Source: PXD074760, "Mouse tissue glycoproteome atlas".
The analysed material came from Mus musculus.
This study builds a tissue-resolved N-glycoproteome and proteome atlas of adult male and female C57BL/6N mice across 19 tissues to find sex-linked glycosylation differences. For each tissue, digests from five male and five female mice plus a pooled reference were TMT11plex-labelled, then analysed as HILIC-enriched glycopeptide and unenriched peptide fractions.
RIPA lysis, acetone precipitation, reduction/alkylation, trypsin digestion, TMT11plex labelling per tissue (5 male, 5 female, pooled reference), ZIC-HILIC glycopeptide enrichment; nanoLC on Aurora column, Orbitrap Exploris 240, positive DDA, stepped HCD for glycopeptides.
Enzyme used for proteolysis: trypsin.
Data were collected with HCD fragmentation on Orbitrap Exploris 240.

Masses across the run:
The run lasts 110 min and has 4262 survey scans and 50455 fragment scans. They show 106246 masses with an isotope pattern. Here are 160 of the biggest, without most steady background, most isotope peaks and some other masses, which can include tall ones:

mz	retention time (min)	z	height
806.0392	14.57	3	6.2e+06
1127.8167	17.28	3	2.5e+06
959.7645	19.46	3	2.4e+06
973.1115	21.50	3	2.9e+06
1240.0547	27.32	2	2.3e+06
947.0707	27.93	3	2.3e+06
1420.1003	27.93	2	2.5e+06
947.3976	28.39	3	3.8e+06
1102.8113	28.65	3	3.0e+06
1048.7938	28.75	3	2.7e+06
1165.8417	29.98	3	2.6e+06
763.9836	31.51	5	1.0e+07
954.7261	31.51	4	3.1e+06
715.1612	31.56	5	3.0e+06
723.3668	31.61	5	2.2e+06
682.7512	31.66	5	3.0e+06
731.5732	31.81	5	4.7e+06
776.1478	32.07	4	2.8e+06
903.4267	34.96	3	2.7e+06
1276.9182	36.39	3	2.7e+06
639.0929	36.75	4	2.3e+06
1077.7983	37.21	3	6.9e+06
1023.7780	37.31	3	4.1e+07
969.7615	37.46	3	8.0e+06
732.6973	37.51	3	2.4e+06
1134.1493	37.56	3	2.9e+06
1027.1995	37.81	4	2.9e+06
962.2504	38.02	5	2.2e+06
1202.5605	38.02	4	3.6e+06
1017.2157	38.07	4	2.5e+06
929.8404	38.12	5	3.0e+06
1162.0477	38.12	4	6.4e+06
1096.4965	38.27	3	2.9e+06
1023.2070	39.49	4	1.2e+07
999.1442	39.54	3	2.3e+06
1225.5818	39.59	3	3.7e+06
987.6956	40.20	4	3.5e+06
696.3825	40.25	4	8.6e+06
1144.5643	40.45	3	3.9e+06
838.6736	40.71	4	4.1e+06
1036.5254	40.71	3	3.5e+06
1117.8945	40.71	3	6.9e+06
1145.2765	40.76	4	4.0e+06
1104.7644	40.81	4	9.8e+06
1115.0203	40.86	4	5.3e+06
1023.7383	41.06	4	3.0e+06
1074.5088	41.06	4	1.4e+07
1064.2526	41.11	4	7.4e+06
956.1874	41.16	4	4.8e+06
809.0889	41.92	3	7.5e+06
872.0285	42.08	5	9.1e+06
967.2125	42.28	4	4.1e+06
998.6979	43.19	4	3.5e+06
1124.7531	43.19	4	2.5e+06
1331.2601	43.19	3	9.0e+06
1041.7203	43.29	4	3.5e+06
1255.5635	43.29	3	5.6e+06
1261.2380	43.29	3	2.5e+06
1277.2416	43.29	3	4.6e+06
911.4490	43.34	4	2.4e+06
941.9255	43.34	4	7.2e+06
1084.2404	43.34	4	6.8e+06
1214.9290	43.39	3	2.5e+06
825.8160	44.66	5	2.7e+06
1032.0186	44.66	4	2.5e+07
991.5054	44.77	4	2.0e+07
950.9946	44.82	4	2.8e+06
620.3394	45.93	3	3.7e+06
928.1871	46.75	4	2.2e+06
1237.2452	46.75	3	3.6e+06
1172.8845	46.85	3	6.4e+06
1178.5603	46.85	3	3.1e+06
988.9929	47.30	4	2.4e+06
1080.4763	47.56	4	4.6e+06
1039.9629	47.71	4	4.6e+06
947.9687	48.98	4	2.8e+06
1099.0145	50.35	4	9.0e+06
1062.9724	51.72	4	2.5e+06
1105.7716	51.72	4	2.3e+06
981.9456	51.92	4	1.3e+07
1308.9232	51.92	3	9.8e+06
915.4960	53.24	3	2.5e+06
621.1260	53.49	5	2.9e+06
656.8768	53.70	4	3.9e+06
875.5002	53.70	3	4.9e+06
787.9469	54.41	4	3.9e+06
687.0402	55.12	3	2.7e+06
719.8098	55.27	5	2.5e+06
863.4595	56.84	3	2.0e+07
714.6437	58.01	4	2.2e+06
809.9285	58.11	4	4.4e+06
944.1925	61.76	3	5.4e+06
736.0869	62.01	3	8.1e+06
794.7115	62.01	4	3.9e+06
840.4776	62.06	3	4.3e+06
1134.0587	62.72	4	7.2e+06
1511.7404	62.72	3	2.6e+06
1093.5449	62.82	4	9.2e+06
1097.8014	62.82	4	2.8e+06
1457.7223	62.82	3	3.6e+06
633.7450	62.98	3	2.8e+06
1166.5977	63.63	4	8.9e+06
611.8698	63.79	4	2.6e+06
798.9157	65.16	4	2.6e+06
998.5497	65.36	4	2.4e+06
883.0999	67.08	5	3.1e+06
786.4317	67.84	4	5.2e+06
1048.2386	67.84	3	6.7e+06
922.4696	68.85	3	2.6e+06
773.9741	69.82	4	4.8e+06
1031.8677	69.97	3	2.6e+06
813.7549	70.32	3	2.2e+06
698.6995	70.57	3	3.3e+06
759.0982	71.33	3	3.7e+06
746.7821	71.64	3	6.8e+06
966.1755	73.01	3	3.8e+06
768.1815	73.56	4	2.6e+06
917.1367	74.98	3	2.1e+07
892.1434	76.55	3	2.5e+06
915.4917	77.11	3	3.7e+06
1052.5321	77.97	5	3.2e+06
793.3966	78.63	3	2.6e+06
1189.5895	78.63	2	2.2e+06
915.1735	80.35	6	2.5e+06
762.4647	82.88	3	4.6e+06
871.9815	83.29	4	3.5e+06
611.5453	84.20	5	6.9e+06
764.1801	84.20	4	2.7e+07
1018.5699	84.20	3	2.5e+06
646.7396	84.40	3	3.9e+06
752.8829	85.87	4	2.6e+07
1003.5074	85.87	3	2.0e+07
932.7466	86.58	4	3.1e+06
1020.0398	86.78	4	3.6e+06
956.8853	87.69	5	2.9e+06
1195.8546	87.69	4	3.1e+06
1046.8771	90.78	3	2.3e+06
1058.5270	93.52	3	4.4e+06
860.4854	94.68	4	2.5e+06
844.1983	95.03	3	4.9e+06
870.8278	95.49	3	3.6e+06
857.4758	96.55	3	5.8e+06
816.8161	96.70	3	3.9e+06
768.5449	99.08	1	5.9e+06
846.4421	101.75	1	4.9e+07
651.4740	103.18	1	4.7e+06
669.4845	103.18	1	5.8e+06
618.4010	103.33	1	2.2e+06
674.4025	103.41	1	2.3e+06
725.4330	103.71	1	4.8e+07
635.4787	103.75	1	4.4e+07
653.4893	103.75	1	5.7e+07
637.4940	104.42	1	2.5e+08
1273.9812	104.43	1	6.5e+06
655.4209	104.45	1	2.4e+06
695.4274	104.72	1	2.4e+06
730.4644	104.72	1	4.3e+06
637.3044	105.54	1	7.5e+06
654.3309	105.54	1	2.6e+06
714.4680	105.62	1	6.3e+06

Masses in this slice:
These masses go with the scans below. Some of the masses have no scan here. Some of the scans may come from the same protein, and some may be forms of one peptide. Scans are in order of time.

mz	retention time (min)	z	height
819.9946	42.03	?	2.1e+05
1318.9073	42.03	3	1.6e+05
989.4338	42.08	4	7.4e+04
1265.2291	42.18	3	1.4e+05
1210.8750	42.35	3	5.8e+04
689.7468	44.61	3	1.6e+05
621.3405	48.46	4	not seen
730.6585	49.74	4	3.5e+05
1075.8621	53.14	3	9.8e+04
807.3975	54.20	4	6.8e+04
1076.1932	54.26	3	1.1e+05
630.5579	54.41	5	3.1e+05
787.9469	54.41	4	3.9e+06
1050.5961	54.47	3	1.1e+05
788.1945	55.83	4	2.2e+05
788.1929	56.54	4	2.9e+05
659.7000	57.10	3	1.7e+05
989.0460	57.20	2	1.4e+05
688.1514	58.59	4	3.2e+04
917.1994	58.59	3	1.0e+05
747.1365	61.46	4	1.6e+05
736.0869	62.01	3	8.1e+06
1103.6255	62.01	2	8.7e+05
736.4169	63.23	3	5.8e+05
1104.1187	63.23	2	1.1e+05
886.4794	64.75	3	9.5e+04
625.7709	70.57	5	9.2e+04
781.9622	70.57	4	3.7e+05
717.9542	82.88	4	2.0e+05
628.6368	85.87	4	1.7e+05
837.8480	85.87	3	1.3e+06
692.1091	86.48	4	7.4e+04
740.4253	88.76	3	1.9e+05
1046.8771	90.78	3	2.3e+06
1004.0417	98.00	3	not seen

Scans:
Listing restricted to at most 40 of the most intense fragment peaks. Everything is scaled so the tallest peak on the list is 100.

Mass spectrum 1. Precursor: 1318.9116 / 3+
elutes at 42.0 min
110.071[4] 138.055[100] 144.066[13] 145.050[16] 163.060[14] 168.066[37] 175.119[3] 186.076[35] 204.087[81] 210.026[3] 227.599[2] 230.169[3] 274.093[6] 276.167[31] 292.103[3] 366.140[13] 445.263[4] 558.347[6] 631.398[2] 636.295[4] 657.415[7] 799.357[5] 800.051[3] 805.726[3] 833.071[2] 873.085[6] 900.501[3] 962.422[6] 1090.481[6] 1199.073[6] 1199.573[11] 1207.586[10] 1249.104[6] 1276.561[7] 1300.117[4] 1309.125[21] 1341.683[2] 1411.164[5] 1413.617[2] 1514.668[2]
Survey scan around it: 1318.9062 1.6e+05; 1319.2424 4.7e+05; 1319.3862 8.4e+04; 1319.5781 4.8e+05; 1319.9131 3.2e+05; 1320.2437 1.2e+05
Peaks accounted for: 175.119 y1 +R; 276.167 y2 +T; 636.295 y6; 799.357 y7 +Y; 962.422 y8 +Y; 1090.481 y9 +Q; 1276.561 y10 +W; 1413.617 y11 +H; 1514.668 y12 +T; 445.263 b2 +[TMT6plex]-SQ; 558.347 b3 +L; 657.415 b4 +V; 900.501 b6 +NE; 138.055 oxonium HexNAc fragment; 144.066 oxonium HexNAc fragment; 168.066 oxonium HexNAc-2H2O; 186.076 oxonium HexNAc-H2O; 204.087 oxonium HexNAc; 366.140 oxonium HexHexNAc; 873.085 Y1+++; 1207.586 Y0++; 1309.125 Y1++; 110.071 Imm-H; 230.169 whole tag
Interpretation: [TMT6plex]-SQLVNETHWQYYGTSDTR with an N-glycan of about 1541 Da, composition not settled, probability 0.90

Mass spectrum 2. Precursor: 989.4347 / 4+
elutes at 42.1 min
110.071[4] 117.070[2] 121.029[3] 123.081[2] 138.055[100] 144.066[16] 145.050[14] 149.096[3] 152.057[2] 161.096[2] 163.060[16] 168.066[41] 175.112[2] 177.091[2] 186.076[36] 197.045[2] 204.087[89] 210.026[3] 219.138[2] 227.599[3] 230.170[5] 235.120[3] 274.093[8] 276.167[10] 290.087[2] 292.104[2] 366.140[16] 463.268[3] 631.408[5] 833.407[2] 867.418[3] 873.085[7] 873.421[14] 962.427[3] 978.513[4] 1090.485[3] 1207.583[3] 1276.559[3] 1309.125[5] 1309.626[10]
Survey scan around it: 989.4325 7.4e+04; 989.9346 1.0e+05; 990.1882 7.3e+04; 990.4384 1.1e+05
Peaks accounted for: 276.167 y2 +TR; 962.427 y8; 1090.485 y9 +Q; 1276.559 y10 +W; 138.055 oxonium HexNAc fragment; 144.066 oxonium HexNAc fragment; 168.066 oxonium HexNAc-2H2O; 186.076 oxonium HexNAc-H2O; 204.087 oxonium HexNAc; 366.140 oxonium HexHexNAc; 873.085 Y1+++; 1207.583 Y0++; 1309.125 Y1++; 110.071 Imm-H; 230.170 whole tag; 873.421 Y1+++ iso1; 1309.626 Y1++ iso1
Interpretation: [TMT6plex]-SQLVNETHWQYYGTSDTR with an N-glycan of about 1541 Da, composition not settled, probability 0.90

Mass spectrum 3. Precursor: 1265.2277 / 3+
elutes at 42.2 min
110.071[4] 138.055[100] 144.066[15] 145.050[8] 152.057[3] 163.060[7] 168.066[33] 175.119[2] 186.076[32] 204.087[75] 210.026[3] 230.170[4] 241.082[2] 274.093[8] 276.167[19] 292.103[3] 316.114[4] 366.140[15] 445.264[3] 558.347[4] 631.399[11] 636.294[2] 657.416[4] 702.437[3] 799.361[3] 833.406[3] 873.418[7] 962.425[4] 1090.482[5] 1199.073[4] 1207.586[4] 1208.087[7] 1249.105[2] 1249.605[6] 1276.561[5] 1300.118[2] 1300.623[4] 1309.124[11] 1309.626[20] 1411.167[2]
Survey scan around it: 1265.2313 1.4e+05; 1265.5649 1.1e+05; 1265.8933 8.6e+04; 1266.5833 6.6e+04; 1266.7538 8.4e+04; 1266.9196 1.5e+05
Peaks accounted for: 175.119 y1 +R; 276.167 y2 +T; 636.294 y6; 799.361 y7 +Y; 962.425 y8 +Y; 1090.482 y9 +Q; 1276.561 y10 +W; 445.264 b2 +[TMT6plex]-SQ; 558.347 b3 +L; 657.416 b4 +V; 138.055 oxonium HexNAc fragment; 144.066 oxonium HexNAc fragment; 168.066 oxonium HexNAc-2H2O; 186.076 oxonium HexNAc-H2O; 204.087 oxonium HexNAc; 366.140 oxonium HexHexNAc; 1207.586 Y0++; 1309.124 Y1++; 110.071 Imm-H; 230.170 whole tag; 1208.087 Y0++ iso1; 1309.626 Y1++ iso1
Interpretation: [TMT6plex]-SQLVNETHWQYYGTSDTR plus an N-glycan near 1379 Da; its composition is open, taking the precursor as the M+1 isotope peak, probability 0.90

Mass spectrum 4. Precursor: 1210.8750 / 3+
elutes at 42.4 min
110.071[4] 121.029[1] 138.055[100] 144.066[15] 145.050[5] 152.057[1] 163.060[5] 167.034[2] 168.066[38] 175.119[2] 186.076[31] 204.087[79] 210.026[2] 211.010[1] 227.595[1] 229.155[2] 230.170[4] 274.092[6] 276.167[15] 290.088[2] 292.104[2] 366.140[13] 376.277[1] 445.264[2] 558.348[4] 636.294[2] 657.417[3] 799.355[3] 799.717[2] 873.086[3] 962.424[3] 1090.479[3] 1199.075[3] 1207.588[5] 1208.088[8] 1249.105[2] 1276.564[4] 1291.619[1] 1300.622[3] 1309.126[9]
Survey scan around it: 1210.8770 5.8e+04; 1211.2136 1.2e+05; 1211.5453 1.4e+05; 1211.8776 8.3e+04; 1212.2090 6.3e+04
Peaks accounted for: 175.119 y1 +R; 276.167 y2 +T; 636.294 y6; 799.355 y7 +Y; 962.424 y8 +Y; 1090.479 y9 +Q; 1276.564 y10 +W; 445.264 b2 +[TMT6plex]-SQ; 558.348 b3 +L; 657.417 b4 +V; 138.055 oxonium HexNAc fragment; 144.066 oxonium HexNAc fragment; 168.066 oxonium HexNAc-2H2O; 186.076 oxonium HexNAc-H2O; 204.087 oxonium HexNAc; 366.140 oxonium HexHexNAc; 873.086 Y1+++; 1207.588 Y0++; 1309.126 Y1++; 110.071 Imm-H; 230.170 whole tag; 1208.088 Y0++ iso1
Interpretation: [TMT6plex]-SQLVNETHWQYYGTSDTR with an N-glycan of about 1216 Da, composition not settled, probability 0.90

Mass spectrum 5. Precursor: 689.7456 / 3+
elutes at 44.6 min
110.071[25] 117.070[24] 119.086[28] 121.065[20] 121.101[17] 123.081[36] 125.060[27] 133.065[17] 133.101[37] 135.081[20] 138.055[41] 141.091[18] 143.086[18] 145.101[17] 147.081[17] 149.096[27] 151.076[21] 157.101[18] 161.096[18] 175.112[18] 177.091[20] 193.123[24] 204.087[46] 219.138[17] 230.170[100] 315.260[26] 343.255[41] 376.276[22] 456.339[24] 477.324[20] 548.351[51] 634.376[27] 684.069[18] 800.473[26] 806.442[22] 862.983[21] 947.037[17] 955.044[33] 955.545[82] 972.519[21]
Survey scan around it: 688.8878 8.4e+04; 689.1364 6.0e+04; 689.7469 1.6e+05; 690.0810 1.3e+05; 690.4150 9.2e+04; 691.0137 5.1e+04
Peaks accounted for: 376.276 y1 +K[TMT6plex]; 477.324 y2 +T; 548.351 y5++ +NFK[TMT6plex]; 634.376 y7++ +GD; 806.442 y10++ +TQD; 862.983 y11++ +I; 343.255 b1 +[TMT6plex]-I; 456.339 b2 +I; 800.473 b5 +TQD; 972.519 b7 +GD; 315.260 a1; 684.069 p-NH3+++; 230.170 whole tag
Interpretation: [TMT6plex]-IITQDGDNFK[TMT6plex]TK[TMT6plex], probability 0.99

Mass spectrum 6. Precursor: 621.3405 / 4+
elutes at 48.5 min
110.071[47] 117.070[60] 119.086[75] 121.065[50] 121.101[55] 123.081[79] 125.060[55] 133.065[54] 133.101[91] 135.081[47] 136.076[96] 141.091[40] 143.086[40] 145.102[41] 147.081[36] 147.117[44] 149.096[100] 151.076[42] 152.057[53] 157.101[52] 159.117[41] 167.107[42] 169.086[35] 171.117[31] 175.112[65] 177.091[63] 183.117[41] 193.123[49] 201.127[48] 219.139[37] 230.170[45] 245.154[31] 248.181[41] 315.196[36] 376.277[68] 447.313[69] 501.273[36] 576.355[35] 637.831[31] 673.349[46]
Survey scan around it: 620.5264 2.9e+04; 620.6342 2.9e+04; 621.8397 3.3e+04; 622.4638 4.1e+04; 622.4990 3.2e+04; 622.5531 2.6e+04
Peaks accounted for: 376.277 y1 +K[TMT6plex]; 447.313 y2 +A; 576.355 y3 +E; 501.273 b7++; 637.831 b9++ +IC[Carbamidomethyl]; 673.349 b10++ +A; 110.071 Imm-H; 136.076 Imm-Y; 230.170 whole tag
Interpretation: [TMT6plex]-VHPN[Deamidated]SVHIC[Carbamidomethyl]AVAVEYEAK[TMT6plex], probability 0.70 / something unlisted, probability 0.30

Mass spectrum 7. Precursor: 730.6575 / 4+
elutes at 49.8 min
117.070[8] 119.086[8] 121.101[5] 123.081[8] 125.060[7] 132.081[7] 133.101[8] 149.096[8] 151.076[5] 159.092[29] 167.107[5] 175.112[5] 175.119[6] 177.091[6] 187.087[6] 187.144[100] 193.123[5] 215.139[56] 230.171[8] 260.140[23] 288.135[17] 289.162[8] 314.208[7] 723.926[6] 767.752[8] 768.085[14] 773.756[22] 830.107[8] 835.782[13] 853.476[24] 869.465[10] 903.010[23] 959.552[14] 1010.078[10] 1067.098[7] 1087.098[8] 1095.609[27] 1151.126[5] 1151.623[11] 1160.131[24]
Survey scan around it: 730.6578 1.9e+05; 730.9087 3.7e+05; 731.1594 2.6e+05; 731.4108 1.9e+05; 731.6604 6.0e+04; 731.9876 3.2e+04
Peaks accounted for: 175.119 y1 +R; 289.162 y2 +N; 723.926 y8++; 853.476 y10++ +C[Carbamidomethyl]V; 903.010 y11++ +V; 959.552 y12++ +L; 1010.078 y13++ +T; 1067.098 y14++ +N; 1095.609 y15++ +G; 1160.131 y16++ +E; 773.756 y16+++; 835.782 y17+++ +W; 869.465 y18+++ +T; 215.139 b2 +TL; 314.208 b3 +V; 1087.098 y15-NH3++; 1151.126 y16-H2O++; 1151.623 y16-NH3++; 187.144 a2; 260.140 internal TW-CO; 288.135 internal TW; 159.092 Imm-W; 230.171 whole tag
Interpretation: TLVTWEGNTLVC[Carbamidomethyl]VQK[TMT6plex]GEK[TMT6plex]ENR, probability 0.99

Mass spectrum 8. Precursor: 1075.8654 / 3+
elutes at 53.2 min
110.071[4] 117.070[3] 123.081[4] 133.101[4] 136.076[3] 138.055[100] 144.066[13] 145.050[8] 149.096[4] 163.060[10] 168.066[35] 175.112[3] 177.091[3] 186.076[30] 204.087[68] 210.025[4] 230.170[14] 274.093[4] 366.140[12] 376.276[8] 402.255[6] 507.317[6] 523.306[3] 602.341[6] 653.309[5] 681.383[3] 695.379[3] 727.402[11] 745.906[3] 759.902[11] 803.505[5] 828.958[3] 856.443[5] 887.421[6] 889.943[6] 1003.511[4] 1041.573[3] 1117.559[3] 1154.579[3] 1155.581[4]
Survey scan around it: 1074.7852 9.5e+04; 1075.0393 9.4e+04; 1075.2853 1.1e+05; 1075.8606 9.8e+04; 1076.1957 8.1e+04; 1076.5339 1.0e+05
Peaks accounted for: 376.276 y1 +K[TMT6plex]; 507.317 y2 +M; 727.402 y4 +GY; 856.443 y5 +E; 1003.511 y6 +F; 1117.559 y7 +N; 803.505 b3 +[TMT6plex]-TK[TMT6plex]D; 402.255 b3++; 523.306 b5++ +QN; 602.341 b7++ +GT; 695.379 b8++ +W; 759.902 b9++ +E; 889.943 b11++ +ME; 136.076 Imm-Y; 230.170 whole tag
Interpretation: [TMT6plex]-TK[TMT6plex]DQNGTWEMESNENFEGYMK[TMT6plex], probability 0.99

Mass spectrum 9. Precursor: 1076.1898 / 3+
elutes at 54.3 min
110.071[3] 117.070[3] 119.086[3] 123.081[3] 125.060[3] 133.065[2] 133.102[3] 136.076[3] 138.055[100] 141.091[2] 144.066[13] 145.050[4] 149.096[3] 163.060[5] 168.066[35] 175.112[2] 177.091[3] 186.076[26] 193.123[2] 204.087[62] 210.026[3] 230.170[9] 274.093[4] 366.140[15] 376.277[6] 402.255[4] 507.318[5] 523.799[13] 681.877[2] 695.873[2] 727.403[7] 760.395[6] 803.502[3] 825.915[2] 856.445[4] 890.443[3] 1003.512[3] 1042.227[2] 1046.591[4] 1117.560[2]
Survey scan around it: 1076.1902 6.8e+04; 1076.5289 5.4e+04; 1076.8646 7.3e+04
Against scan 8, this peptide measures about 0.97 Da heavier. Shared peaks include scan 8's b3, b3++, y1, y2, y4, y5, y6 and y7. Shifted by that mass, divided by the ion's charge: scan 8's b5++ to 523.799, b8++ to 695.873, b9++ to 760.395, b11++ to 890.443.
Peaks accounted for: 376.277 y1 +K[TMT6plex]; 507.318 y2 +M; 727.403 y4 +GY; 856.445 y5 +E; 1003.512 y6 +F; 1117.560 y7 +N; 803.502 b3 +[TMT6plex]-TK[TMT6plex]D; 402.255 b3++; 1046.591 b5 +QN[Deamidated]; 523.799 b5++; 695.873 b8++ +GTW; 760.395 b9++ +E; 825.915 b10++ +M; 890.443 b11++ +E; 136.076 Imm-Y; 230.170 whole tag
Interpretation: [TMT6plex]-TK[TMT6plex]DQN[Deamidated]GTWEMESNENFEGYMK[TMT6plex], probability 0.90 / [TMT6plex]-TK[TMT6plex]DQ[Deamidated]NGTWEMESNENFEGYMK[TMT6plex], probability 0.05
The fragments leave the site open.

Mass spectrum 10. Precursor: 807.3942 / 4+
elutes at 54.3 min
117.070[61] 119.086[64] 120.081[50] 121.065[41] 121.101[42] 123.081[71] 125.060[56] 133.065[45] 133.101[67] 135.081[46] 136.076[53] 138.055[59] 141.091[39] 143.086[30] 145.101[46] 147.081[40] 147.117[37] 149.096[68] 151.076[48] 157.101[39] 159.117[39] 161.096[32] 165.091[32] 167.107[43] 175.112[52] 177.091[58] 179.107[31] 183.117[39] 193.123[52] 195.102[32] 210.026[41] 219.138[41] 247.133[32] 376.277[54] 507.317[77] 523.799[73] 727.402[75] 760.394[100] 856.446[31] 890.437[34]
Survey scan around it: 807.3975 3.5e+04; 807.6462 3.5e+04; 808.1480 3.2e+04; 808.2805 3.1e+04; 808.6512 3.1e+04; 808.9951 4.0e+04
The same neutral mass as scan 9, in a different charge state and at about the same time. Shared peaks include that scan's b5++, b9++, b11++, y1, y2, y4 and y5.
Peaks accounted for: 376.277 y1 +K[TMT6plex]; 507.317 y2 +M; 727.402 y4 +GY; 856.446 y5 +E; 523.799 b5++; 760.394 b9++; 890.437 b11++ +ME; 120.081 Imm-F; 136.076 Imm-Y
Interpretation: [TMT6plex]-TK[TMT6plex]DQN[Deamidated]GTWEMESNENFEGYMK[TMT6plex], probability 0.80 / [TMT6plex]-TK[TMT6plex]DQ[Deamidated]NGTWEMESNENFEGYMK[TMT6plex], probability 0.05
The fragments leave the site open.

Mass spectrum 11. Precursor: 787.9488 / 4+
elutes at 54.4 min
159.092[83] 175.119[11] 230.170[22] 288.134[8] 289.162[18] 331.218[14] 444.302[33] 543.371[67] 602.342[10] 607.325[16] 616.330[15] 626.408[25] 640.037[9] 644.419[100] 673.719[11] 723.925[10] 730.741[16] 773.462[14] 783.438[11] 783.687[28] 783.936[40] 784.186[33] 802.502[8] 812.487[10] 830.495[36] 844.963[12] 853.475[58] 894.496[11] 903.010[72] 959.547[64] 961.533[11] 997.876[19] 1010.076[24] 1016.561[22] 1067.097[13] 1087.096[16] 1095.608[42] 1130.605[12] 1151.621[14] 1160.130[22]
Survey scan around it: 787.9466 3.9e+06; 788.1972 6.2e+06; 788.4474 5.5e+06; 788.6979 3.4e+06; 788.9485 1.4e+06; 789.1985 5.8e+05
Against scan 7, the neutral mass is about 229.17 Da heavier. The peaks in common include scan 7's y2, y8++, y10++, y11++, y13++, y14++, y15++ and y16++. Shifted by that mass: that scan's b2 to 444.302, b3 to 543.371.
Peaks accounted for: 175.119 y1 +R; 289.162 y2 +N; 961.533 y6; 723.925 y8++ +QK[TMT6plex]; 773.462 y9++ +V; 853.475 y10++ +C[Carbamidomethyl]; 903.010 y11++ +V; 602.342 y11+++; 640.037 y12+++ +L; 1010.076 y13++ +T; 673.719 y13+++; 1067.097 y14++ +N; 1095.608 y15++ +G; 730.741 y15+++; 1160.130 y16++ +E; 331.218 b1 +[TMT6plex]-T; 444.302 b2 +L; 543.371 b3 +V; 644.419 b4 +T; 830.495 b5 +W; 959.547 b6 +E; 1016.561 b7 +G; 1130.605 b8 +N; 844.963 y10-NH3++; 894.496 y11-NH3++; 1087.096 y15-NH3++; 1151.621 y16-NH3++; 626.408 b4-H2O; 812.487 b5-H2O; 802.502 a5; 783.438 p-H2O++++; 783.687 p-NH3++++; 288.134 internal TW; 159.092 Imm-W; 230.170 whole tag; 783.936 p-NH3++++ iso1; 784.186 p-NH3++++ iso2
Interpretation: [TMT6plex]-TLVTWEGNTLVC[Carbamidomethyl]VQK[TMT6plex]GEK[TMT6plex]ENR, probability 0.99

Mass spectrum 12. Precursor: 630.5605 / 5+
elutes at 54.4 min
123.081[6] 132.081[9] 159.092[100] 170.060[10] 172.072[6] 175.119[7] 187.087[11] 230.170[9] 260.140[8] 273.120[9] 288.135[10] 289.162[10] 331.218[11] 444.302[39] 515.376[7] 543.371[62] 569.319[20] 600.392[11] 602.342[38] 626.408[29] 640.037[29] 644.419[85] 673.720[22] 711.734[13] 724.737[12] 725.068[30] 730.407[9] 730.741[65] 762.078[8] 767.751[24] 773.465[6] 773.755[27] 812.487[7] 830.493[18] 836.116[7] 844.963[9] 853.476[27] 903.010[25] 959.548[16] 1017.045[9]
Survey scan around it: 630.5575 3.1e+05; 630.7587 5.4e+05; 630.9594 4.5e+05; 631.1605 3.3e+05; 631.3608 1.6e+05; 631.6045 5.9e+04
The same neutral mass as scan 11, at another charge and at about the same time. Shared peaks include scan 11's y2, y9++, y10++, y11++, y11+++, y12+++, y13+++ and y15+++.
Peaks accounted for: 175.119 y1 +R; 289.162 y2 +N; 773.465 y9++; 853.476 y10++ +C[Carbamidomethyl]; 569.319 y10+++; 903.010 y11++ +V; 602.342 y11+++; 640.037 y12+++ +L; 673.720 y13+++ +T; 711.734 y14+++ +N; 730.741 y15+++ +G; 773.755 y16+++ +E; 331.218 b1 +[TMT6plex]-T; 444.302 b2 +L; 543.371 b3 +V; 644.419 b4 +T; 830.493 b5 +W; 959.548 b6 +E; 844.963 y10-NH3++; 626.408 b4-H2O; 812.487 b5-H2O; 515.376 a3; 172.072 internal GN; 260.140 internal TW-CO; 273.120 internal GNT; 288.135 internal TW; 159.092 Imm-W; 230.170 whole tag
Interpretation: [TMT6plex]-TLVTWEGNTLVC[Carbamidomethyl]VQK[TMT6plex]GEK[TMT6plex]ENR, probability 0.99

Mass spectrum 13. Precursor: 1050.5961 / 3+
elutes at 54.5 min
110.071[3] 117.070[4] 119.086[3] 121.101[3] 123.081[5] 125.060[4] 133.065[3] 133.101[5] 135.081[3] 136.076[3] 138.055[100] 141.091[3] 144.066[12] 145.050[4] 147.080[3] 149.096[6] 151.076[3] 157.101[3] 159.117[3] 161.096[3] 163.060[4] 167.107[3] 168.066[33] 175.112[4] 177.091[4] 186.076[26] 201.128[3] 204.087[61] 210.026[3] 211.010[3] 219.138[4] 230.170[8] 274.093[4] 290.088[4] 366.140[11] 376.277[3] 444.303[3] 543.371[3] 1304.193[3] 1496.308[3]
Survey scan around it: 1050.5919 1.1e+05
Peaks accounted for: 444.303 b2 +[TMT6plex]-TL; 543.371 b3 +V; 230.170 whole tag
Interpretation: [TMT6plex]-TLVTWEGNTLVC[Carbamidomethyl]VQK[TMT6plex]GEK[TMT6plex]ENR at M+1, probability 0.40 / something unlisted, probability 0.60

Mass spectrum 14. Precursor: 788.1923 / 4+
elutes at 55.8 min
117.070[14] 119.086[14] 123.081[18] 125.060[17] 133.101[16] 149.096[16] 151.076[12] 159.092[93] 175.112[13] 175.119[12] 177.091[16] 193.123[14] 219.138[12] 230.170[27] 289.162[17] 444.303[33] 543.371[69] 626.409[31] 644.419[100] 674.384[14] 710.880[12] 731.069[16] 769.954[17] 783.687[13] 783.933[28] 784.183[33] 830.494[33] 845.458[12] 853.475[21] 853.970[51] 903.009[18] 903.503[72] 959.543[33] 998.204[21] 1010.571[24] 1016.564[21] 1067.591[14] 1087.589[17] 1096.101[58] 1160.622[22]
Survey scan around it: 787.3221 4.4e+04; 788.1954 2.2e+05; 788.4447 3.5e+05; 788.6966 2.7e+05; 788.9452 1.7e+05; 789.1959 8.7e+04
Against scan 12, this peptide measures about 0.97 Da heavier. Shared peaks include that scan's b2, b3, b4, b5, b6, y1 and y2. Moved by the same mass, divided by the ion's charge: that scan's y10++ to 853.970, y11++ to 903.503, y15+++ to 731.069.
Peaks accounted for: 175.119 y1 +R; 289.162 y2 +N; 853.970 y10++; 903.503 y11++ +V; 1010.571 y13++ +TL; 1067.591 y14++ +N; 1096.101 y15++ +G; 731.069 y15+++; 1160.622 y16++ +E; 444.303 b2 +[TMT6plex]-TL; 543.371 b3 +V; 644.419 b4 +T; 830.494 b5 +W; 959.543 b6 +E; 1016.564 b7 +G; 845.458 y10-NH3++; 1087.589 y15-NH3++; 626.409 b4-H2O; 783.687 p-H2O++++; 783.933 p-NH3++++; 159.092 Imm-W; 230.170 whole tag; 784.183 p-NH3++++ iso1
Interpretation: [TMT6plex]-TLVTWEGNTLVC[Carbamidomethyl]VQ[Deamidated]K[TMT6plex]GEK[TMT6plex]ENR, probability 0.70 / [TMT6plex]-TLVTWEGN[Deamidated]TLVC[Carbamidomethyl]VQK[TMT6plex]GEK[TMT6plex]ENR, probability 0.10 / [TMT6plex]-TLVTWEGNTLVC[Carbamidomethyl]VQK[TMT6plex]GEK[TMT6plex]EN[Deamidated]R, probability 0.05 / something unlisted, probability 0.15
The fragments leave the site open.

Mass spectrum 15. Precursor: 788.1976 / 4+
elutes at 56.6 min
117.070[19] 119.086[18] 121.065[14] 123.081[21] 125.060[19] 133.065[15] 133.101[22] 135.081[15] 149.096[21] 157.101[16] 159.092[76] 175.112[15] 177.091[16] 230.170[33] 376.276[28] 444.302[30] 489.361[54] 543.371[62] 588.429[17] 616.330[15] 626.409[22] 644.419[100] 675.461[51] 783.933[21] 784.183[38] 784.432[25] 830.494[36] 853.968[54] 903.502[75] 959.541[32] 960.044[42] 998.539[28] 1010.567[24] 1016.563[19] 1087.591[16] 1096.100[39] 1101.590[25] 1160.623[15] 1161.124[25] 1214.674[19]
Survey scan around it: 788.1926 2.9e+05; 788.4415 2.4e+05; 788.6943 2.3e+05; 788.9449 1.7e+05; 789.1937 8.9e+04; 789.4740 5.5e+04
Compared with scan 12, the neutral mass is about 1.00 Da heavier. The peaks in common include scan 12's b2, b3, b4, b5 and b6. Shifted by that mass, divided by the ion's charge: scan 12's y10++ to 853.968, y11++ to 903.502.
Peaks accounted for: 853.968 y10++; 903.502 y11++ +V; 960.044 y12++ +L; 1010.567 y13++ +T; 1096.100 y15++ +GN; 1160.623 y16++ +E; 444.302 b2 +[TMT6plex]-TL; 543.371 b3 +V; 644.419 b4 +T; 830.494 b5 +W; 959.541 b6 +E; 1016.563 b7 +G; 1087.591 y15-NH3++; 626.409 b4-H2O; 783.933 p-NH3++++; 159.092 Imm-W; 230.170 whole tag; 784.183 p-NH3++++ iso1; 784.432 p-NH3++++ iso2; 1161.124 y16++ iso1
Interpretation: [TMT6plex]-TLVTWEGNTLVC[Carbamidomethyl]VQ[Deamidated]K[TMT6plex]GEK[TMT6plex]ENR, probability 0.70 / [TMT6plex]-TLVTWEGNTLVC[Carbamidomethyl]VQK[TMT6plex]GEK[TMT6plex]EN[Deamidated]R, probability 0.25
The fragments leave the site open.

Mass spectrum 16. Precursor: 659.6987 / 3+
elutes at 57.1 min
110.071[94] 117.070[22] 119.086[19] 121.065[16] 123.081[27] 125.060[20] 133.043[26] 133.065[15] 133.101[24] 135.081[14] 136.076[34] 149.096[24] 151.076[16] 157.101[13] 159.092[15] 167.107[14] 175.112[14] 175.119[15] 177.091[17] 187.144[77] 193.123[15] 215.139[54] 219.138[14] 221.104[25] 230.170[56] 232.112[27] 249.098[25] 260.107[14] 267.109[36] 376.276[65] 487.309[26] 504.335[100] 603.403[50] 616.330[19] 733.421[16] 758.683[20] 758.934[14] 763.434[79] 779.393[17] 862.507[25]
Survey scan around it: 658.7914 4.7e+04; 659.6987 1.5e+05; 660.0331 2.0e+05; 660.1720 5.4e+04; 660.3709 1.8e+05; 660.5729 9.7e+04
Peaks accounted for: 376.276 y1 +K[TMT6plex]; 504.335 y2 +Q; 603.403 y3 +V; 763.434 y4 +C[Carbamidomethyl]; 862.507 y5 +V; 215.139 b2 +TL; 487.309 y2-NH3; 187.144 a2; 232.112 internal VC[Carbamidomethyl]-CO; 260.107 internal VC[Carbamidomethyl]; 133.043 Imm-C(cam); 159.092 Imm-W; 230.170 whole tag
Interpretation: TLVTWEGNTLVC[Carbamidomethyl]VQK[TMT6plex], probability 0.90

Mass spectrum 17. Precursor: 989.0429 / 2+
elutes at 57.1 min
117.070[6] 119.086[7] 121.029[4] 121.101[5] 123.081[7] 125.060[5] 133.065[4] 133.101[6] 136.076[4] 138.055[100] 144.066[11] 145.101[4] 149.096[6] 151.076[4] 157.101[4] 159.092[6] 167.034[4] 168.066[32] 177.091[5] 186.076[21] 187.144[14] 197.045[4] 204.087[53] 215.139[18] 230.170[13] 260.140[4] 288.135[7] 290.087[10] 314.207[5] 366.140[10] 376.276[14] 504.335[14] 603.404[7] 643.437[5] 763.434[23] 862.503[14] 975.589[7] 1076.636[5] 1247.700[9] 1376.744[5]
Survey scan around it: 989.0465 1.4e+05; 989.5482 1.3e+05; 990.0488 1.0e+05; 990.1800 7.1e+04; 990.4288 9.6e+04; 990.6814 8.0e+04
The same neutral mass as scan 16, at another charge and at about the same time. The peaks in common include scan 16's b2, y1, y2, y3, y4 and y5.
Peaks accounted for: 376.276 y1 +K[TMT6plex]; 504.335 y2 +Q; 603.404 y3 +V; 763.434 y4 +C[Carbamidomethyl]; 862.503 y5 +V; 975.589 y6 +L; 1076.636 y7 +T; 1247.700 y9 +GN; 1376.744 y10 +E; 215.139 b2 +TL; 314.207 b3 +V; 187.144 a2; 159.092 Imm-W; 230.170 whole tag
Interpretation: TLVTWEGNTLVC[Carbamidomethyl]VQK[TMT6plex], probability 0.99

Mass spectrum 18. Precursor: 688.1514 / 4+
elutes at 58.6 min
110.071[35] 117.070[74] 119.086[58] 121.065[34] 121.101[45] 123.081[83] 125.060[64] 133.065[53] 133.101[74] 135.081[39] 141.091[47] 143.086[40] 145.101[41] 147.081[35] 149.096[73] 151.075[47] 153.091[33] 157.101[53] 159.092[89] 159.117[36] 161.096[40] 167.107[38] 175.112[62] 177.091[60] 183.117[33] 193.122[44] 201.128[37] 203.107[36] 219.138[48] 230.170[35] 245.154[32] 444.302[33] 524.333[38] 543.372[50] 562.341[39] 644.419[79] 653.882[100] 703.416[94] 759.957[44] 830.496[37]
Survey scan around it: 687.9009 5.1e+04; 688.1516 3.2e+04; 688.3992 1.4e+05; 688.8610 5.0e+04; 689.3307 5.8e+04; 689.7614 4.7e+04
Compared with scan 11, the neutral mass is about 399.19 Da lighter. The peaks in common include scan 11's b2, b3, b4 and b5. Shifted by that mass, divided by the ion's charge: scan 11's y6 to 562.341 (y3 here), y8++ to 524.333 (y5++ here), y10++ to 653.882 (y7++ here), y11++ to 703.416 (y8++ here).
Peaks accounted for: 562.341 y3 +GEK[TMT6plex]; 524.333 y5++ +QK[TMT6plex]; 653.882 y7++ +C[Carbamidomethyl]V; 703.416 y8++ +V; 759.957 y9++ +L; 444.302 b2 +[TMT6plex]-TL; 543.372 b3 +V; 644.419 b4 +T; 830.496 b5 +W; 159.092 Imm-W; 230.170 whole tag
Interpretation: [TMT6plex]-TLVTWEGNTLVC[Carbamidomethyl]VQK[TMT6plex]GEK[TMT6plex], probability 0.99

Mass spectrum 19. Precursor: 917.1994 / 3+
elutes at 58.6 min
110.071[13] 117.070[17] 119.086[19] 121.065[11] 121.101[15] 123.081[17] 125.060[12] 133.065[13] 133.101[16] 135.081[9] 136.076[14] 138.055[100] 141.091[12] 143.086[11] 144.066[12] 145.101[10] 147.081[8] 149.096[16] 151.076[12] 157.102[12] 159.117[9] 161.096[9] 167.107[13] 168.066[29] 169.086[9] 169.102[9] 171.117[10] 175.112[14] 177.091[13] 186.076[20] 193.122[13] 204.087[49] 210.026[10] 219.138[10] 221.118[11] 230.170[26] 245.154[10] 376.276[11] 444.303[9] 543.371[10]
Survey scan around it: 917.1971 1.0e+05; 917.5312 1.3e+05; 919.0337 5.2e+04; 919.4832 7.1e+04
Peaks accounted for: 376.276 y1 +K[TMT6plex]; 444.303 b2 +[TMT6plex]-TL; 543.371 b3 +V; 230.170 whole tag
Interpretation: [TMT6plex]-TLVTWEGNTLVC[Carbamidomethyl]VQK[TMT6plex]GEK[TMT6plex], probability 0.60 / something unlisted, probability 0.40

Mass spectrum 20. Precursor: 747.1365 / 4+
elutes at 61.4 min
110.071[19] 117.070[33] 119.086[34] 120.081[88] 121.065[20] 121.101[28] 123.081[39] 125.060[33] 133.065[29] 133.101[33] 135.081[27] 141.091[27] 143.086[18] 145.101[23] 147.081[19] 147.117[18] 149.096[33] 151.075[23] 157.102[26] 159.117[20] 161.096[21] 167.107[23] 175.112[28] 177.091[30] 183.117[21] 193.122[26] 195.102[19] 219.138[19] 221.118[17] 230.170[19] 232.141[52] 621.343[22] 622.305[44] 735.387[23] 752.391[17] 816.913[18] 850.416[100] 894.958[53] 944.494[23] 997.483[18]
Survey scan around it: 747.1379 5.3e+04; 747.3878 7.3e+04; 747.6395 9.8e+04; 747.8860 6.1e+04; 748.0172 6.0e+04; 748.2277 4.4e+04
Peaks accounted for: 232.141 y2 +GR; 621.343 y9++; 752.391 y11++ +FD; 816.913 y12++ +E; 894.958 y14++ +GV; 944.494 y15++ +V; 622.305 b3 +[TMT6plex]-NYD; 735.387 b4 +L; 850.416 b5 +D; 997.483 b6 +F; 110.071 Imm-H; 120.081 Imm-F; 230.170 whole tag
Interpretation: [TMT6plex]-NYDLDFTVGVEFDEHTK[TMT6plex]GLDGR, probability 0.90

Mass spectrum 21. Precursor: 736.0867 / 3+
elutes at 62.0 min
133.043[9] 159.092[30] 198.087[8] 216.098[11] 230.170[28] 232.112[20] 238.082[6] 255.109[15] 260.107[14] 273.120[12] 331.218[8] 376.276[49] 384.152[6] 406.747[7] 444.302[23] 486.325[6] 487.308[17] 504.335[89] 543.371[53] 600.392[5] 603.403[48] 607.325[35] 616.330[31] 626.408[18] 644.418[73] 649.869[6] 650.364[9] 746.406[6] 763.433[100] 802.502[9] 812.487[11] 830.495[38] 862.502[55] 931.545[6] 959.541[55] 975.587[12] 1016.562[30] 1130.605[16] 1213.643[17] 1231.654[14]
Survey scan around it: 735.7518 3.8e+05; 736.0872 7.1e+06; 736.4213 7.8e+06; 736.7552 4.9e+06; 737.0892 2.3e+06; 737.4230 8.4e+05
Compared with scan 16, this peptide measures about 229.16 Da heavier. Shared peaks include scan 16's y1, y2, y3, y4 and y5. Shifted by that mass: scan 16's b2 to 444.302.
Peaks accounted for: 376.276 y1 +K[TMT6plex]; 504.335 y2 +Q; 603.403 y3 +V; 763.433 y4 +C[Carbamidomethyl]; 862.502 y5 +V; 975.587 y6 +L; 331.218 b1 +[TMT6plex]-T; 444.302 b2 +L; 543.371 b3 +V; 644.418 b4 +T; 830.495 b5 +W; 959.541 b6 +E; 1016.562 b7 +G; 1130.605 b8 +N; 1231.654 b9 +T; 486.325 y2-H2O; 487.308 y2-NH3; 746.406 y4-NH3; 626.408 b4-H2O; 812.487 b5-H2O; 1213.643 b9-H2O; 802.502 a5; 931.545 a6; 198.087 internal NT-H2O; 216.098 internal NT; 232.112 internal VC[Carbamidomethyl]-CO; 255.109 internal GNT-H2O; 260.107 internal VC[Carbamidomethyl]; 273.120 internal GNT; 133.043 Imm-C(cam); 159.092 Imm-W; 230.170 whole tag
Interpretation: [TMT6plex]-TLVTWEGNTLVC[Carbamidomethyl]VQK[TMT6plex], probability 0.99

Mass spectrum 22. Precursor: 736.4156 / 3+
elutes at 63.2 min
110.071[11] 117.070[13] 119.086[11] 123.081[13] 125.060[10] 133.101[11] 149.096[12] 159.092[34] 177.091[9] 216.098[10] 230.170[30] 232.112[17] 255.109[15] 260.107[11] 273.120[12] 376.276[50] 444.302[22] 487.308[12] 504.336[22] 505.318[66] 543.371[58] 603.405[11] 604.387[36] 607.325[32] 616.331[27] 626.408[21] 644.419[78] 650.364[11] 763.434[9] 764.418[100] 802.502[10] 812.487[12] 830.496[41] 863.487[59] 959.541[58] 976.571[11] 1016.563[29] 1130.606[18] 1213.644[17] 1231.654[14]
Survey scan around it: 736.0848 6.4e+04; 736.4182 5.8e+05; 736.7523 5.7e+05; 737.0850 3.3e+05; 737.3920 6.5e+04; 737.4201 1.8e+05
Compared with scan 21, the neutral mass is about 0.99 Da heavier. Recurring here: scan 21's b3, b4, b5, b6, b7, b8, b9 and y1. Shifted by that mass: that scan's y2 to 505.318, y3 to 604.387, y4 to 764.418, y5 to 863.487, y6 to 976.571.
Peaks accounted for: 376.276 y1 +K[TMT6plex]; 505.318 y2 +Q[Deamidated]; 604.387 y3 +V; 764.418 y4 +C[Carbamidomethyl]; 863.487 y5 +V; 976.571 y6 +L; 444.302 b2 +[TMT6plex]-TL; 543.371 b3 +V; 644.419 b4 +T; 830.496 b5 +W; 959.541 b6 +E; 1016.563 b7 +G; 1130.606 b8 +N; 1231.654 b9 +T; 487.308 y2-H2O; 616.331 y9-NH3++; 626.408 b4-H2O; 812.487 b5-H2O; 1213.644 b9-H2O; 802.502 a5; 216.098 internal NT; 232.112 internal VC[Carbamidomethyl]-CO; 255.109 internal GNT-H2O; 260.107 internal VC[Carbamidomethyl]; 273.120 internal GNT; 159.092 Imm-W; 230.170 whole tag
Interpretation: [TMT6plex]-TLVTWEGNTLVC[Carbamidomethyl]VQ[Deamidated]K[TMT6plex], probability 0.98

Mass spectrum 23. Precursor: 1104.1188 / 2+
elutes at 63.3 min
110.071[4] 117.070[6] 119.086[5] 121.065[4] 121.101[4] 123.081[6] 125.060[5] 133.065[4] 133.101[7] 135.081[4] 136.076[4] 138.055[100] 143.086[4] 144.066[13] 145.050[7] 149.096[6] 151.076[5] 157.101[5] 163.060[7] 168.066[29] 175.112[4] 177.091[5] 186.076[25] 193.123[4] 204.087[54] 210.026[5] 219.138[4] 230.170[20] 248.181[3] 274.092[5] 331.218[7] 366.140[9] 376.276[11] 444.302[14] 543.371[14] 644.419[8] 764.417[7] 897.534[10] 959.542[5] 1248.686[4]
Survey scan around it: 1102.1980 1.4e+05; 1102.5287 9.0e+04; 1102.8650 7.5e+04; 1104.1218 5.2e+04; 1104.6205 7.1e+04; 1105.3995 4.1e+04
The same neutral mass as scan 22, at another charge and at about the same time. Recurring here: scan 22's b2, b3, b4, b6, y1 and y4.
Peaks accounted for: 376.276 y1 +K[TMT6plex]; 764.417 y4 +C[Carbamidomethyl]VQ[Deamidated]; 1248.686 y9; 331.218 b1 +[TMT6plex]-T; 444.302 b2 +L; 543.371 b3 +V; 644.419 b4 +T; 959.542 b6 +WE; 230.170 whole tag
Interpretation: [TMT6plex]-TLVTWEGNTLVC[Carbamidomethyl]VQ[Deamidated]K[TMT6plex], probability 0.95

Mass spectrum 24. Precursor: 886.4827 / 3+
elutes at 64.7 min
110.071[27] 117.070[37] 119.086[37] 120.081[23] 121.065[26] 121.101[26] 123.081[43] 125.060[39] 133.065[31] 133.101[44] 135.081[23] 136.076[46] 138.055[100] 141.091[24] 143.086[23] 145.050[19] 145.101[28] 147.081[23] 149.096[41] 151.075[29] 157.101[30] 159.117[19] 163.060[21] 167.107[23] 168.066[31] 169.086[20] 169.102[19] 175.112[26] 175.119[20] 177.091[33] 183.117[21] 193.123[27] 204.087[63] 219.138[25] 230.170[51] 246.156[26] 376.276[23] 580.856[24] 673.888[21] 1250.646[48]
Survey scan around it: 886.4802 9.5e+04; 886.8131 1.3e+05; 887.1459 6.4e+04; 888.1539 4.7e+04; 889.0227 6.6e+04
Peaks accounted for: 175.119 y1 +R; 246.156 y2 +A; 136.076 Imm-Y; 230.170 whole tag
Interpretation: [TMT6plex]-MASSSGEGK[TMT6plex]ELYLSWVVEAR, probability 0.60 / something unlisted, probability 0.40

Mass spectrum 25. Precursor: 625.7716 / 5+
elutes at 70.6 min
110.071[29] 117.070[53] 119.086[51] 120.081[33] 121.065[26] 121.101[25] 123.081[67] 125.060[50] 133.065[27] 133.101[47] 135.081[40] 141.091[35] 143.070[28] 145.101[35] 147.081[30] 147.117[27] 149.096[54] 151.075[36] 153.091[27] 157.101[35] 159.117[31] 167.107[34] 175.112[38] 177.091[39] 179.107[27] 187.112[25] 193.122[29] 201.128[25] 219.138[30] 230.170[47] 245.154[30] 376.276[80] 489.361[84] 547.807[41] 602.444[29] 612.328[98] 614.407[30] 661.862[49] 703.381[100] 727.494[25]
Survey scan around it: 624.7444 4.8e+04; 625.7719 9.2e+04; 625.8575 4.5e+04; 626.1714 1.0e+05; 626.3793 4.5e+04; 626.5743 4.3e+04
Peaks accounted for: 376.276 y1 +K[TMT6plex]; 489.361 y2 +I; 602.444 y3 +L; 614.407 b4; 727.494 b5 +L; 547.807 b8++ +HDD; 612.328 b9++ +E; 661.862 b10++ +V; 703.381 b11-H2O++; 110.071 Imm-H; 230.170 whole tag
Interpretation: [TMT6plex]-SALILHDDEVTVTEDK[TMT6plex]INALIK[TMT6plex], probability 0.90

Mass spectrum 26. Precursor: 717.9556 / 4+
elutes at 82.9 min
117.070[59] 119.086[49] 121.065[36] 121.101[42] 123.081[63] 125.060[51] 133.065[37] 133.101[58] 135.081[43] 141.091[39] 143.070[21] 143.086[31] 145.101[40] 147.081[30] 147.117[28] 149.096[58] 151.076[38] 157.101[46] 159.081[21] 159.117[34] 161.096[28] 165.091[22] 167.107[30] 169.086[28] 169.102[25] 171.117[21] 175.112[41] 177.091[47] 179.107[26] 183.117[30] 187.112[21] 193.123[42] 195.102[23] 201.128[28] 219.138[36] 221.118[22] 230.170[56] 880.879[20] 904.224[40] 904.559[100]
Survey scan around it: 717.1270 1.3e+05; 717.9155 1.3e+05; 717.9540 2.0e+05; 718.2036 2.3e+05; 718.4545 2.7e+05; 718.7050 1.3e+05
Peaks accounted for: 230.170 whole tag
Interpretation: [TMT6plex]-IAIYELLFK[TMT6plex]EGVMVAK[TMT6plex]K[TMT6plex], probability 0.60 / something unlisted, probability 0.40

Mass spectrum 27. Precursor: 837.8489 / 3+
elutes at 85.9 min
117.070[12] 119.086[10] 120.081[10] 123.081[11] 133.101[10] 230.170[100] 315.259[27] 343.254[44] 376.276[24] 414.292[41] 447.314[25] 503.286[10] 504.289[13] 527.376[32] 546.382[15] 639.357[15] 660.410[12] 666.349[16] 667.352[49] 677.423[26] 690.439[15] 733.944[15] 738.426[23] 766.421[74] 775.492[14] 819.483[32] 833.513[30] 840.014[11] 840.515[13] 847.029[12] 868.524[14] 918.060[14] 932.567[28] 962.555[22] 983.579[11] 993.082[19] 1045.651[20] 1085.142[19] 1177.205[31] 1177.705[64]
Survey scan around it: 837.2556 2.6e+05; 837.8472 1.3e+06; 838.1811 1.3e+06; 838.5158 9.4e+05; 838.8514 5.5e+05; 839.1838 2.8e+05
Peaks accounted for: 376.276 y1 +K[TMT6plex]; 447.314 y2 +A; 546.382 y3 +V; 677.423 y4 +M; 833.513 y6 +GV; 962.555 y7 +E; 660.410 y8++ +K[TMT6plex]; 733.944 y9++ +F; 847.029 y11++ +LL; 993.082 y13++ +YE; 1085.142 y15++ +AI; 343.254 b1 +[TMT6plex]-I; 414.292 b2 +A; 527.376 b3 +I; 690.439 b4 +Y; 819.483 b5 +E; 932.567 b6 +L; 1045.651 b7 +L; 775.492 b9++ +FK[TMT6plex]; 840.014 b10++ +E; 868.524 b11++ +G; 918.060 b12++ +V; 983.579 b13++ +M; 315.259 a1; 503.286 internal ELLF; 120.081 Imm-F; 230.170 whole tag; 840.515 b10++ iso1
Interpretation: [TMT6plex]-IAIYELLFK[TMT6plex]EGVMVAK[TMT6plex], probability 0.99

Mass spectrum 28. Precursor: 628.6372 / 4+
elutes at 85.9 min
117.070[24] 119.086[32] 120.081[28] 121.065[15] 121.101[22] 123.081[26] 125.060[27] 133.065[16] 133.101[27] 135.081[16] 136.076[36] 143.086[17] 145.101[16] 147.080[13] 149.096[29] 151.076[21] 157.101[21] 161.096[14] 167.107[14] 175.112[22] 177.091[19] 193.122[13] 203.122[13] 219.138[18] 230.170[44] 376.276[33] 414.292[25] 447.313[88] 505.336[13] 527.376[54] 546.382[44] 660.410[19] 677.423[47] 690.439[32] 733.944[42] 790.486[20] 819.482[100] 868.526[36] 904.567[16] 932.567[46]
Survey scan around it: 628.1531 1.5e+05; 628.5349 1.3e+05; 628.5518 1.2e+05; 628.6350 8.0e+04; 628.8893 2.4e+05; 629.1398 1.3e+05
Same neutral mass as scan 27, in a different charge state and at about the same time. Recurring here: scan 27's b6, b11++, y1, y2, y3, y4, y8++ and y9++.
Peaks accounted for: 376.276 y1 +K[TMT6plex]; 447.313 y2 +A; 546.382 y3 +V; 677.423 y4 +M; 660.410 y8++; 733.944 y9++ +F; 790.486 y10++ +L; 414.292 b2 +[TMT6plex]-IA; 527.376 b3 +I; 690.439 b4 +Y; 819.482 b5 +E; 932.567 b6 +L; 868.526 b11++; 904.567 a6; 505.336 internal FK[TMT6plex]; 120.081 Imm-F; 136.076 Imm-Y; 230.170 whole tag
Interpretation: [TMT6plex]-IAIYELLFK[TMT6plex]EGVMVAK[TMT6plex], probability 0.99

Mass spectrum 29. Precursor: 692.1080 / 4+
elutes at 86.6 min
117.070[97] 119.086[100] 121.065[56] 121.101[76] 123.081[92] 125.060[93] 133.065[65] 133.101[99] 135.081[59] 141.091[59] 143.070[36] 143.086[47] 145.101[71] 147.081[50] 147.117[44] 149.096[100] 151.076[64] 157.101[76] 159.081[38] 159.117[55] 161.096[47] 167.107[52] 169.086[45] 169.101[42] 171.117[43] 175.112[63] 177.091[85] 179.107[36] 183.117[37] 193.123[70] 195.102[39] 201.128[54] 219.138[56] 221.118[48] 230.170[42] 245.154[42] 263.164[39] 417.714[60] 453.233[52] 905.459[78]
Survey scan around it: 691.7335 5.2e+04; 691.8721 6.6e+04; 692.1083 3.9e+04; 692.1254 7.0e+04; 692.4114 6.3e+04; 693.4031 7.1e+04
Peaks accounted for: 230.170 whole tag
Interpretation: [TMT6plex]-MASVSELAC[Carbamidomethyl]IYSALILHDDEVTV, probability 0.55 / something unlisted, probability 0.45

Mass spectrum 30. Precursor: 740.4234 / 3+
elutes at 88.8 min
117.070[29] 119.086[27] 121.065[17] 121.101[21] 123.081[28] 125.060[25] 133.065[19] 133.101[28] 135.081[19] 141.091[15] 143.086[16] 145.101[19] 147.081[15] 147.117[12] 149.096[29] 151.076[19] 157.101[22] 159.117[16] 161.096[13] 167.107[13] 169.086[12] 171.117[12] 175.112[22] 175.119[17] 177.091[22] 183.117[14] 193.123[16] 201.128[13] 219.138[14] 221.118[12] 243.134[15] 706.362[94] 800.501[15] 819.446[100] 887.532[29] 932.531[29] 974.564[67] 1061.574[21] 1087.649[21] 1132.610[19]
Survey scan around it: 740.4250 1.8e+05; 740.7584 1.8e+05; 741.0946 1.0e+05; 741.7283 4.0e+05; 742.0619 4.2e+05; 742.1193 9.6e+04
Peaks accounted for: 175.119 y1 +R; 800.501 y7; 887.532 y8 +S; 974.564 y9 +S; 1087.649 y10 +I; 706.362 b4; 819.446 b5 +I; 932.531 b6 +L; 1061.574 b7 +E; 1132.610 b8 +A; 243.134 internal EI
Interpretation: [TMT6plex]-FEAEILEAISSNSVVIIR, probability 0.99

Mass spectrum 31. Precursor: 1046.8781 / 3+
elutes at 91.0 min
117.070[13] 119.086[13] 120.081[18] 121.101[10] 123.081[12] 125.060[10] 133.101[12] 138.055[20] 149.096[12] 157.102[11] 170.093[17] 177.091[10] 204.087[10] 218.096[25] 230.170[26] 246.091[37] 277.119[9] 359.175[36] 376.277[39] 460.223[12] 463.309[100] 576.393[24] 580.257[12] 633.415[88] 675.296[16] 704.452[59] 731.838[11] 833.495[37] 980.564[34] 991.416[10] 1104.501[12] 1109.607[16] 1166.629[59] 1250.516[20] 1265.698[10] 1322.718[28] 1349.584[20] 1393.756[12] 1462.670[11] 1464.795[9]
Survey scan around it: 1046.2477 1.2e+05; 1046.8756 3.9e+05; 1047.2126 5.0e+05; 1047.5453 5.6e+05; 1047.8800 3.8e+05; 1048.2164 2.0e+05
Peaks accounted for: 1250.516 y10; 980.564 b13++; 120.081 Imm-F; 230.170 whole tag
Interpretation: [TMT6plex]-AHLRRHTGEK[TMT6plex]PFAC[Carbamidomethyl]TWPGC[Carbamidomethyl]GWR, probability 0.60 / [TMT6plex]-IWAQSRSMYENRPMSPSPASGLSK[TMT6plex], probability 0.15 / something unlisted, probability 0.25
More than one peptide fits the precursor and some of the fragments.

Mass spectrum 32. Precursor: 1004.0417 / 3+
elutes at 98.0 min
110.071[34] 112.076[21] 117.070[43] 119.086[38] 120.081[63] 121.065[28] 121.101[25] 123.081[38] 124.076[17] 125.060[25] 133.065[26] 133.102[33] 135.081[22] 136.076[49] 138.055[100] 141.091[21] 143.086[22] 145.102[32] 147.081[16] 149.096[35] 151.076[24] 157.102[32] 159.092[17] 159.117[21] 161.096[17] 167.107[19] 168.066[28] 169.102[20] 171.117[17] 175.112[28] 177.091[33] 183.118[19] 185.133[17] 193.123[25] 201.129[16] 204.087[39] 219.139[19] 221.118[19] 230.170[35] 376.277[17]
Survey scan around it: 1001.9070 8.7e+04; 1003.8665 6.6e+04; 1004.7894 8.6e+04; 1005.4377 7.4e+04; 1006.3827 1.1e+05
Peaks accounted for: no ion series assigned
Interpretation: no peptide assigned

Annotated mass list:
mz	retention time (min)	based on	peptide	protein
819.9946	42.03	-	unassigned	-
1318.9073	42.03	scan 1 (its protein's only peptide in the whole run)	[TMT6plex]-SQLVNETHWQYYGTSDTR with an N-glycan of about 1541 Da, composition not settled	Susd2 (rests on one peptide)
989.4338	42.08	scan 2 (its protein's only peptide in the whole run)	[TMT6plex]-SQLVNETHWQYYGTSDTR plus an N-glycan near 1541 Da; its composition is open	Susd2 (rests on one peptide)
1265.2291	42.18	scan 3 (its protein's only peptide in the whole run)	[TMT6plex]-SQLVNETHWQYYGTSDTR plus an N-glycan near 1379 Da; its composition is open, taking the precursor as the M+1 isotope peak	Susd2 (rests on one peptide)
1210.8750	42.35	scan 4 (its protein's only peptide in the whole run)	[TMT6plex]-SQLVNETHWQYYGTSDTR plus an N-glycan near 1216 Da; its composition is open	Susd2 (rests on one peptide)
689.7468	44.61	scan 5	[TMT6plex]-IITQDGDNFK[TMT6plex]TK[TMT6plex]	Rbp2
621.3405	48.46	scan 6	[TMT6plex]-VHPN[Deamidated]SVHIC[Carbamidomethyl]AVAVEYEAK[TMT6plex] (uncertain)	Por, if the peptide is right
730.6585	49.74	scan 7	TLVTWEGNTLVC[Carbamidomethyl]VQK[TMT6plex]GEK[TMT6plex]ENR	Rbp2
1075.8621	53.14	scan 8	[TMT6plex]-TK[TMT6plex]DQNGTWEMESNENFEGYMK[TMT6plex]	Rbp2
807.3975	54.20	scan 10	[TMT6plex]-TK[TMT6plex]DQN[Deamidated]GTWEMESNENFEGYMK[TMT6plex] (site uncertain)	Rbp2
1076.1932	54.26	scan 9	[TMT6plex]-TK[TMT6plex]DQN[Deamidated]GTWEMESNENFEGYMK[TMT6plex] (site uncertain)	Rbp2
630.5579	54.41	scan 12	[TMT6plex]-TLVTWEGNTLVC[Carbamidomethyl]VQK[TMT6plex]GEK[TMT6plex]ENR	Rbp2
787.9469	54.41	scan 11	[TMT6plex]-TLVTWEGNTLVC[Carbamidomethyl]VQK[TMT6plex]GEK[TMT6plex]ENR	Rbp2
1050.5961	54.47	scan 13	[TMT6plex]-TLVTWEGNTLVC[Carbamidomethyl]VQK[TMT6plex]GEK[TMT6plex]ENR at M+1 (only a guess)	Rbp2, if the peptide is right
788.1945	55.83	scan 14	[TMT6plex]-TLVTWEGNTLVC[Carbamidomethyl]VQ[Deamidated]K[TMT6plex]GEK[TMT6plex]ENR (site uncertain)	Rbp2
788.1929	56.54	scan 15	[TMT6plex]-TLVTWEGNTLVC[Carbamidomethyl]VQ[Deamidated]K[TMT6plex]GEK[TMT6plex]ENR (site uncertain)	Rbp2
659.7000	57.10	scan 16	TLVTWEGNTLVC[Carbamidomethyl]VQK[TMT6plex]	Rbp2
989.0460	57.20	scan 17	TLVTWEGNTLVC[Carbamidomethyl]VQK[TMT6plex]	Rbp2
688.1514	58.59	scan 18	[TMT6plex]-TLVTWEGNTLVC[Carbamidomethyl]VQK[TMT6plex]GEK[TMT6plex]	Rbp2
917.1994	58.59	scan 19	[TMT6plex]-TLVTWEGNTLVC[Carbamidomethyl]VQK[TMT6plex]GEK[TMT6plex] (uncertain)	Rbp2, if the peptide is right
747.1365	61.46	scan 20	[TMT6plex]-NYDLDFTVGVEFDEHTK[TMT6plex]GLDGR	Rbp2
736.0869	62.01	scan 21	[TMT6plex]-TLVTWEGNTLVC[Carbamidomethyl]VQK[TMT6plex]	Rbp2
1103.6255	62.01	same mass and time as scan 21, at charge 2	[TMT6plex]-TLVTWEGNTLVC[Carbamidomethyl]VQK[TMT6plex]	Rbp2
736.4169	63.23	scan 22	[TMT6plex]-TLVTWEGNTLVC[Carbamidomethyl]VQ[Deamidated]K[TMT6plex]	Rbp2
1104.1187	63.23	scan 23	[TMT6plex]-TLVTWEGNTLVC[Carbamidomethyl]VQ[Deamidated]K[TMT6plex]	Rbp2
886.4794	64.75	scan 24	[TMT6plex]-MASSSGEGK[TMT6plex]ELYLSWVVEAR (uncertain)	Por, if the peptide is right
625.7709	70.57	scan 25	[TMT6plex]-SALILHDDEVTVTEDK[TMT6plex]INALIK[TMT6plex]	Rplp1
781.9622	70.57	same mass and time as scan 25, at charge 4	[TMT6plex]-SALILHDDEVTVTEDK[TMT6plex]INALIK[TMT6plex]	Rplp1
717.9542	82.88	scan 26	[TMT6plex]-IAIYELLFK[TMT6plex]EGVMVAK[TMT6plex]K[TMT6plex] (uncertain)	Rps10, if the peptide is right
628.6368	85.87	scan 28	[TMT6plex]-IAIYELLFK[TMT6plex]EGVMVAK[TMT6plex]	Rps10
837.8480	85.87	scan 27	[TMT6plex]-IAIYELLFK[TMT6plex]EGVMVAK[TMT6plex]	Rps10
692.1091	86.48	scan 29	[TMT6plex]-MASVSELAC[Carbamidomethyl]IYSALILHDDEVTV (uncertain)	Rplp1, if the peptide is right
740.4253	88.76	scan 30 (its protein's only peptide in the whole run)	[TMT6plex]-FEAEILEAISSNSVVIIR	Dhx9 (rests on one peptide)
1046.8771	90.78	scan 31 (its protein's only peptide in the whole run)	[TMT6plex]-AHLRRHTGEK[TMT6plex]PFAC[Carbamidomethyl]TWPGC[Carbamidomethyl]GWR (uncertain)	Klf15, if the peptide is right (rests on one peptide)
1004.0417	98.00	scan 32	unassigned	-

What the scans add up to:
- Scans 5, 7, 8, 9, 10, 11, 12, 14, 15, 16, 17, 18, 20, 21, 22 and 23: 6 peptides of Retinol-binding protein 2 (Rbp2, Q08652). These scans cover residues 2-22, 42-53, 60-81 and 85-105 of its 134 residues. Scans 13 and 19 may belong here too.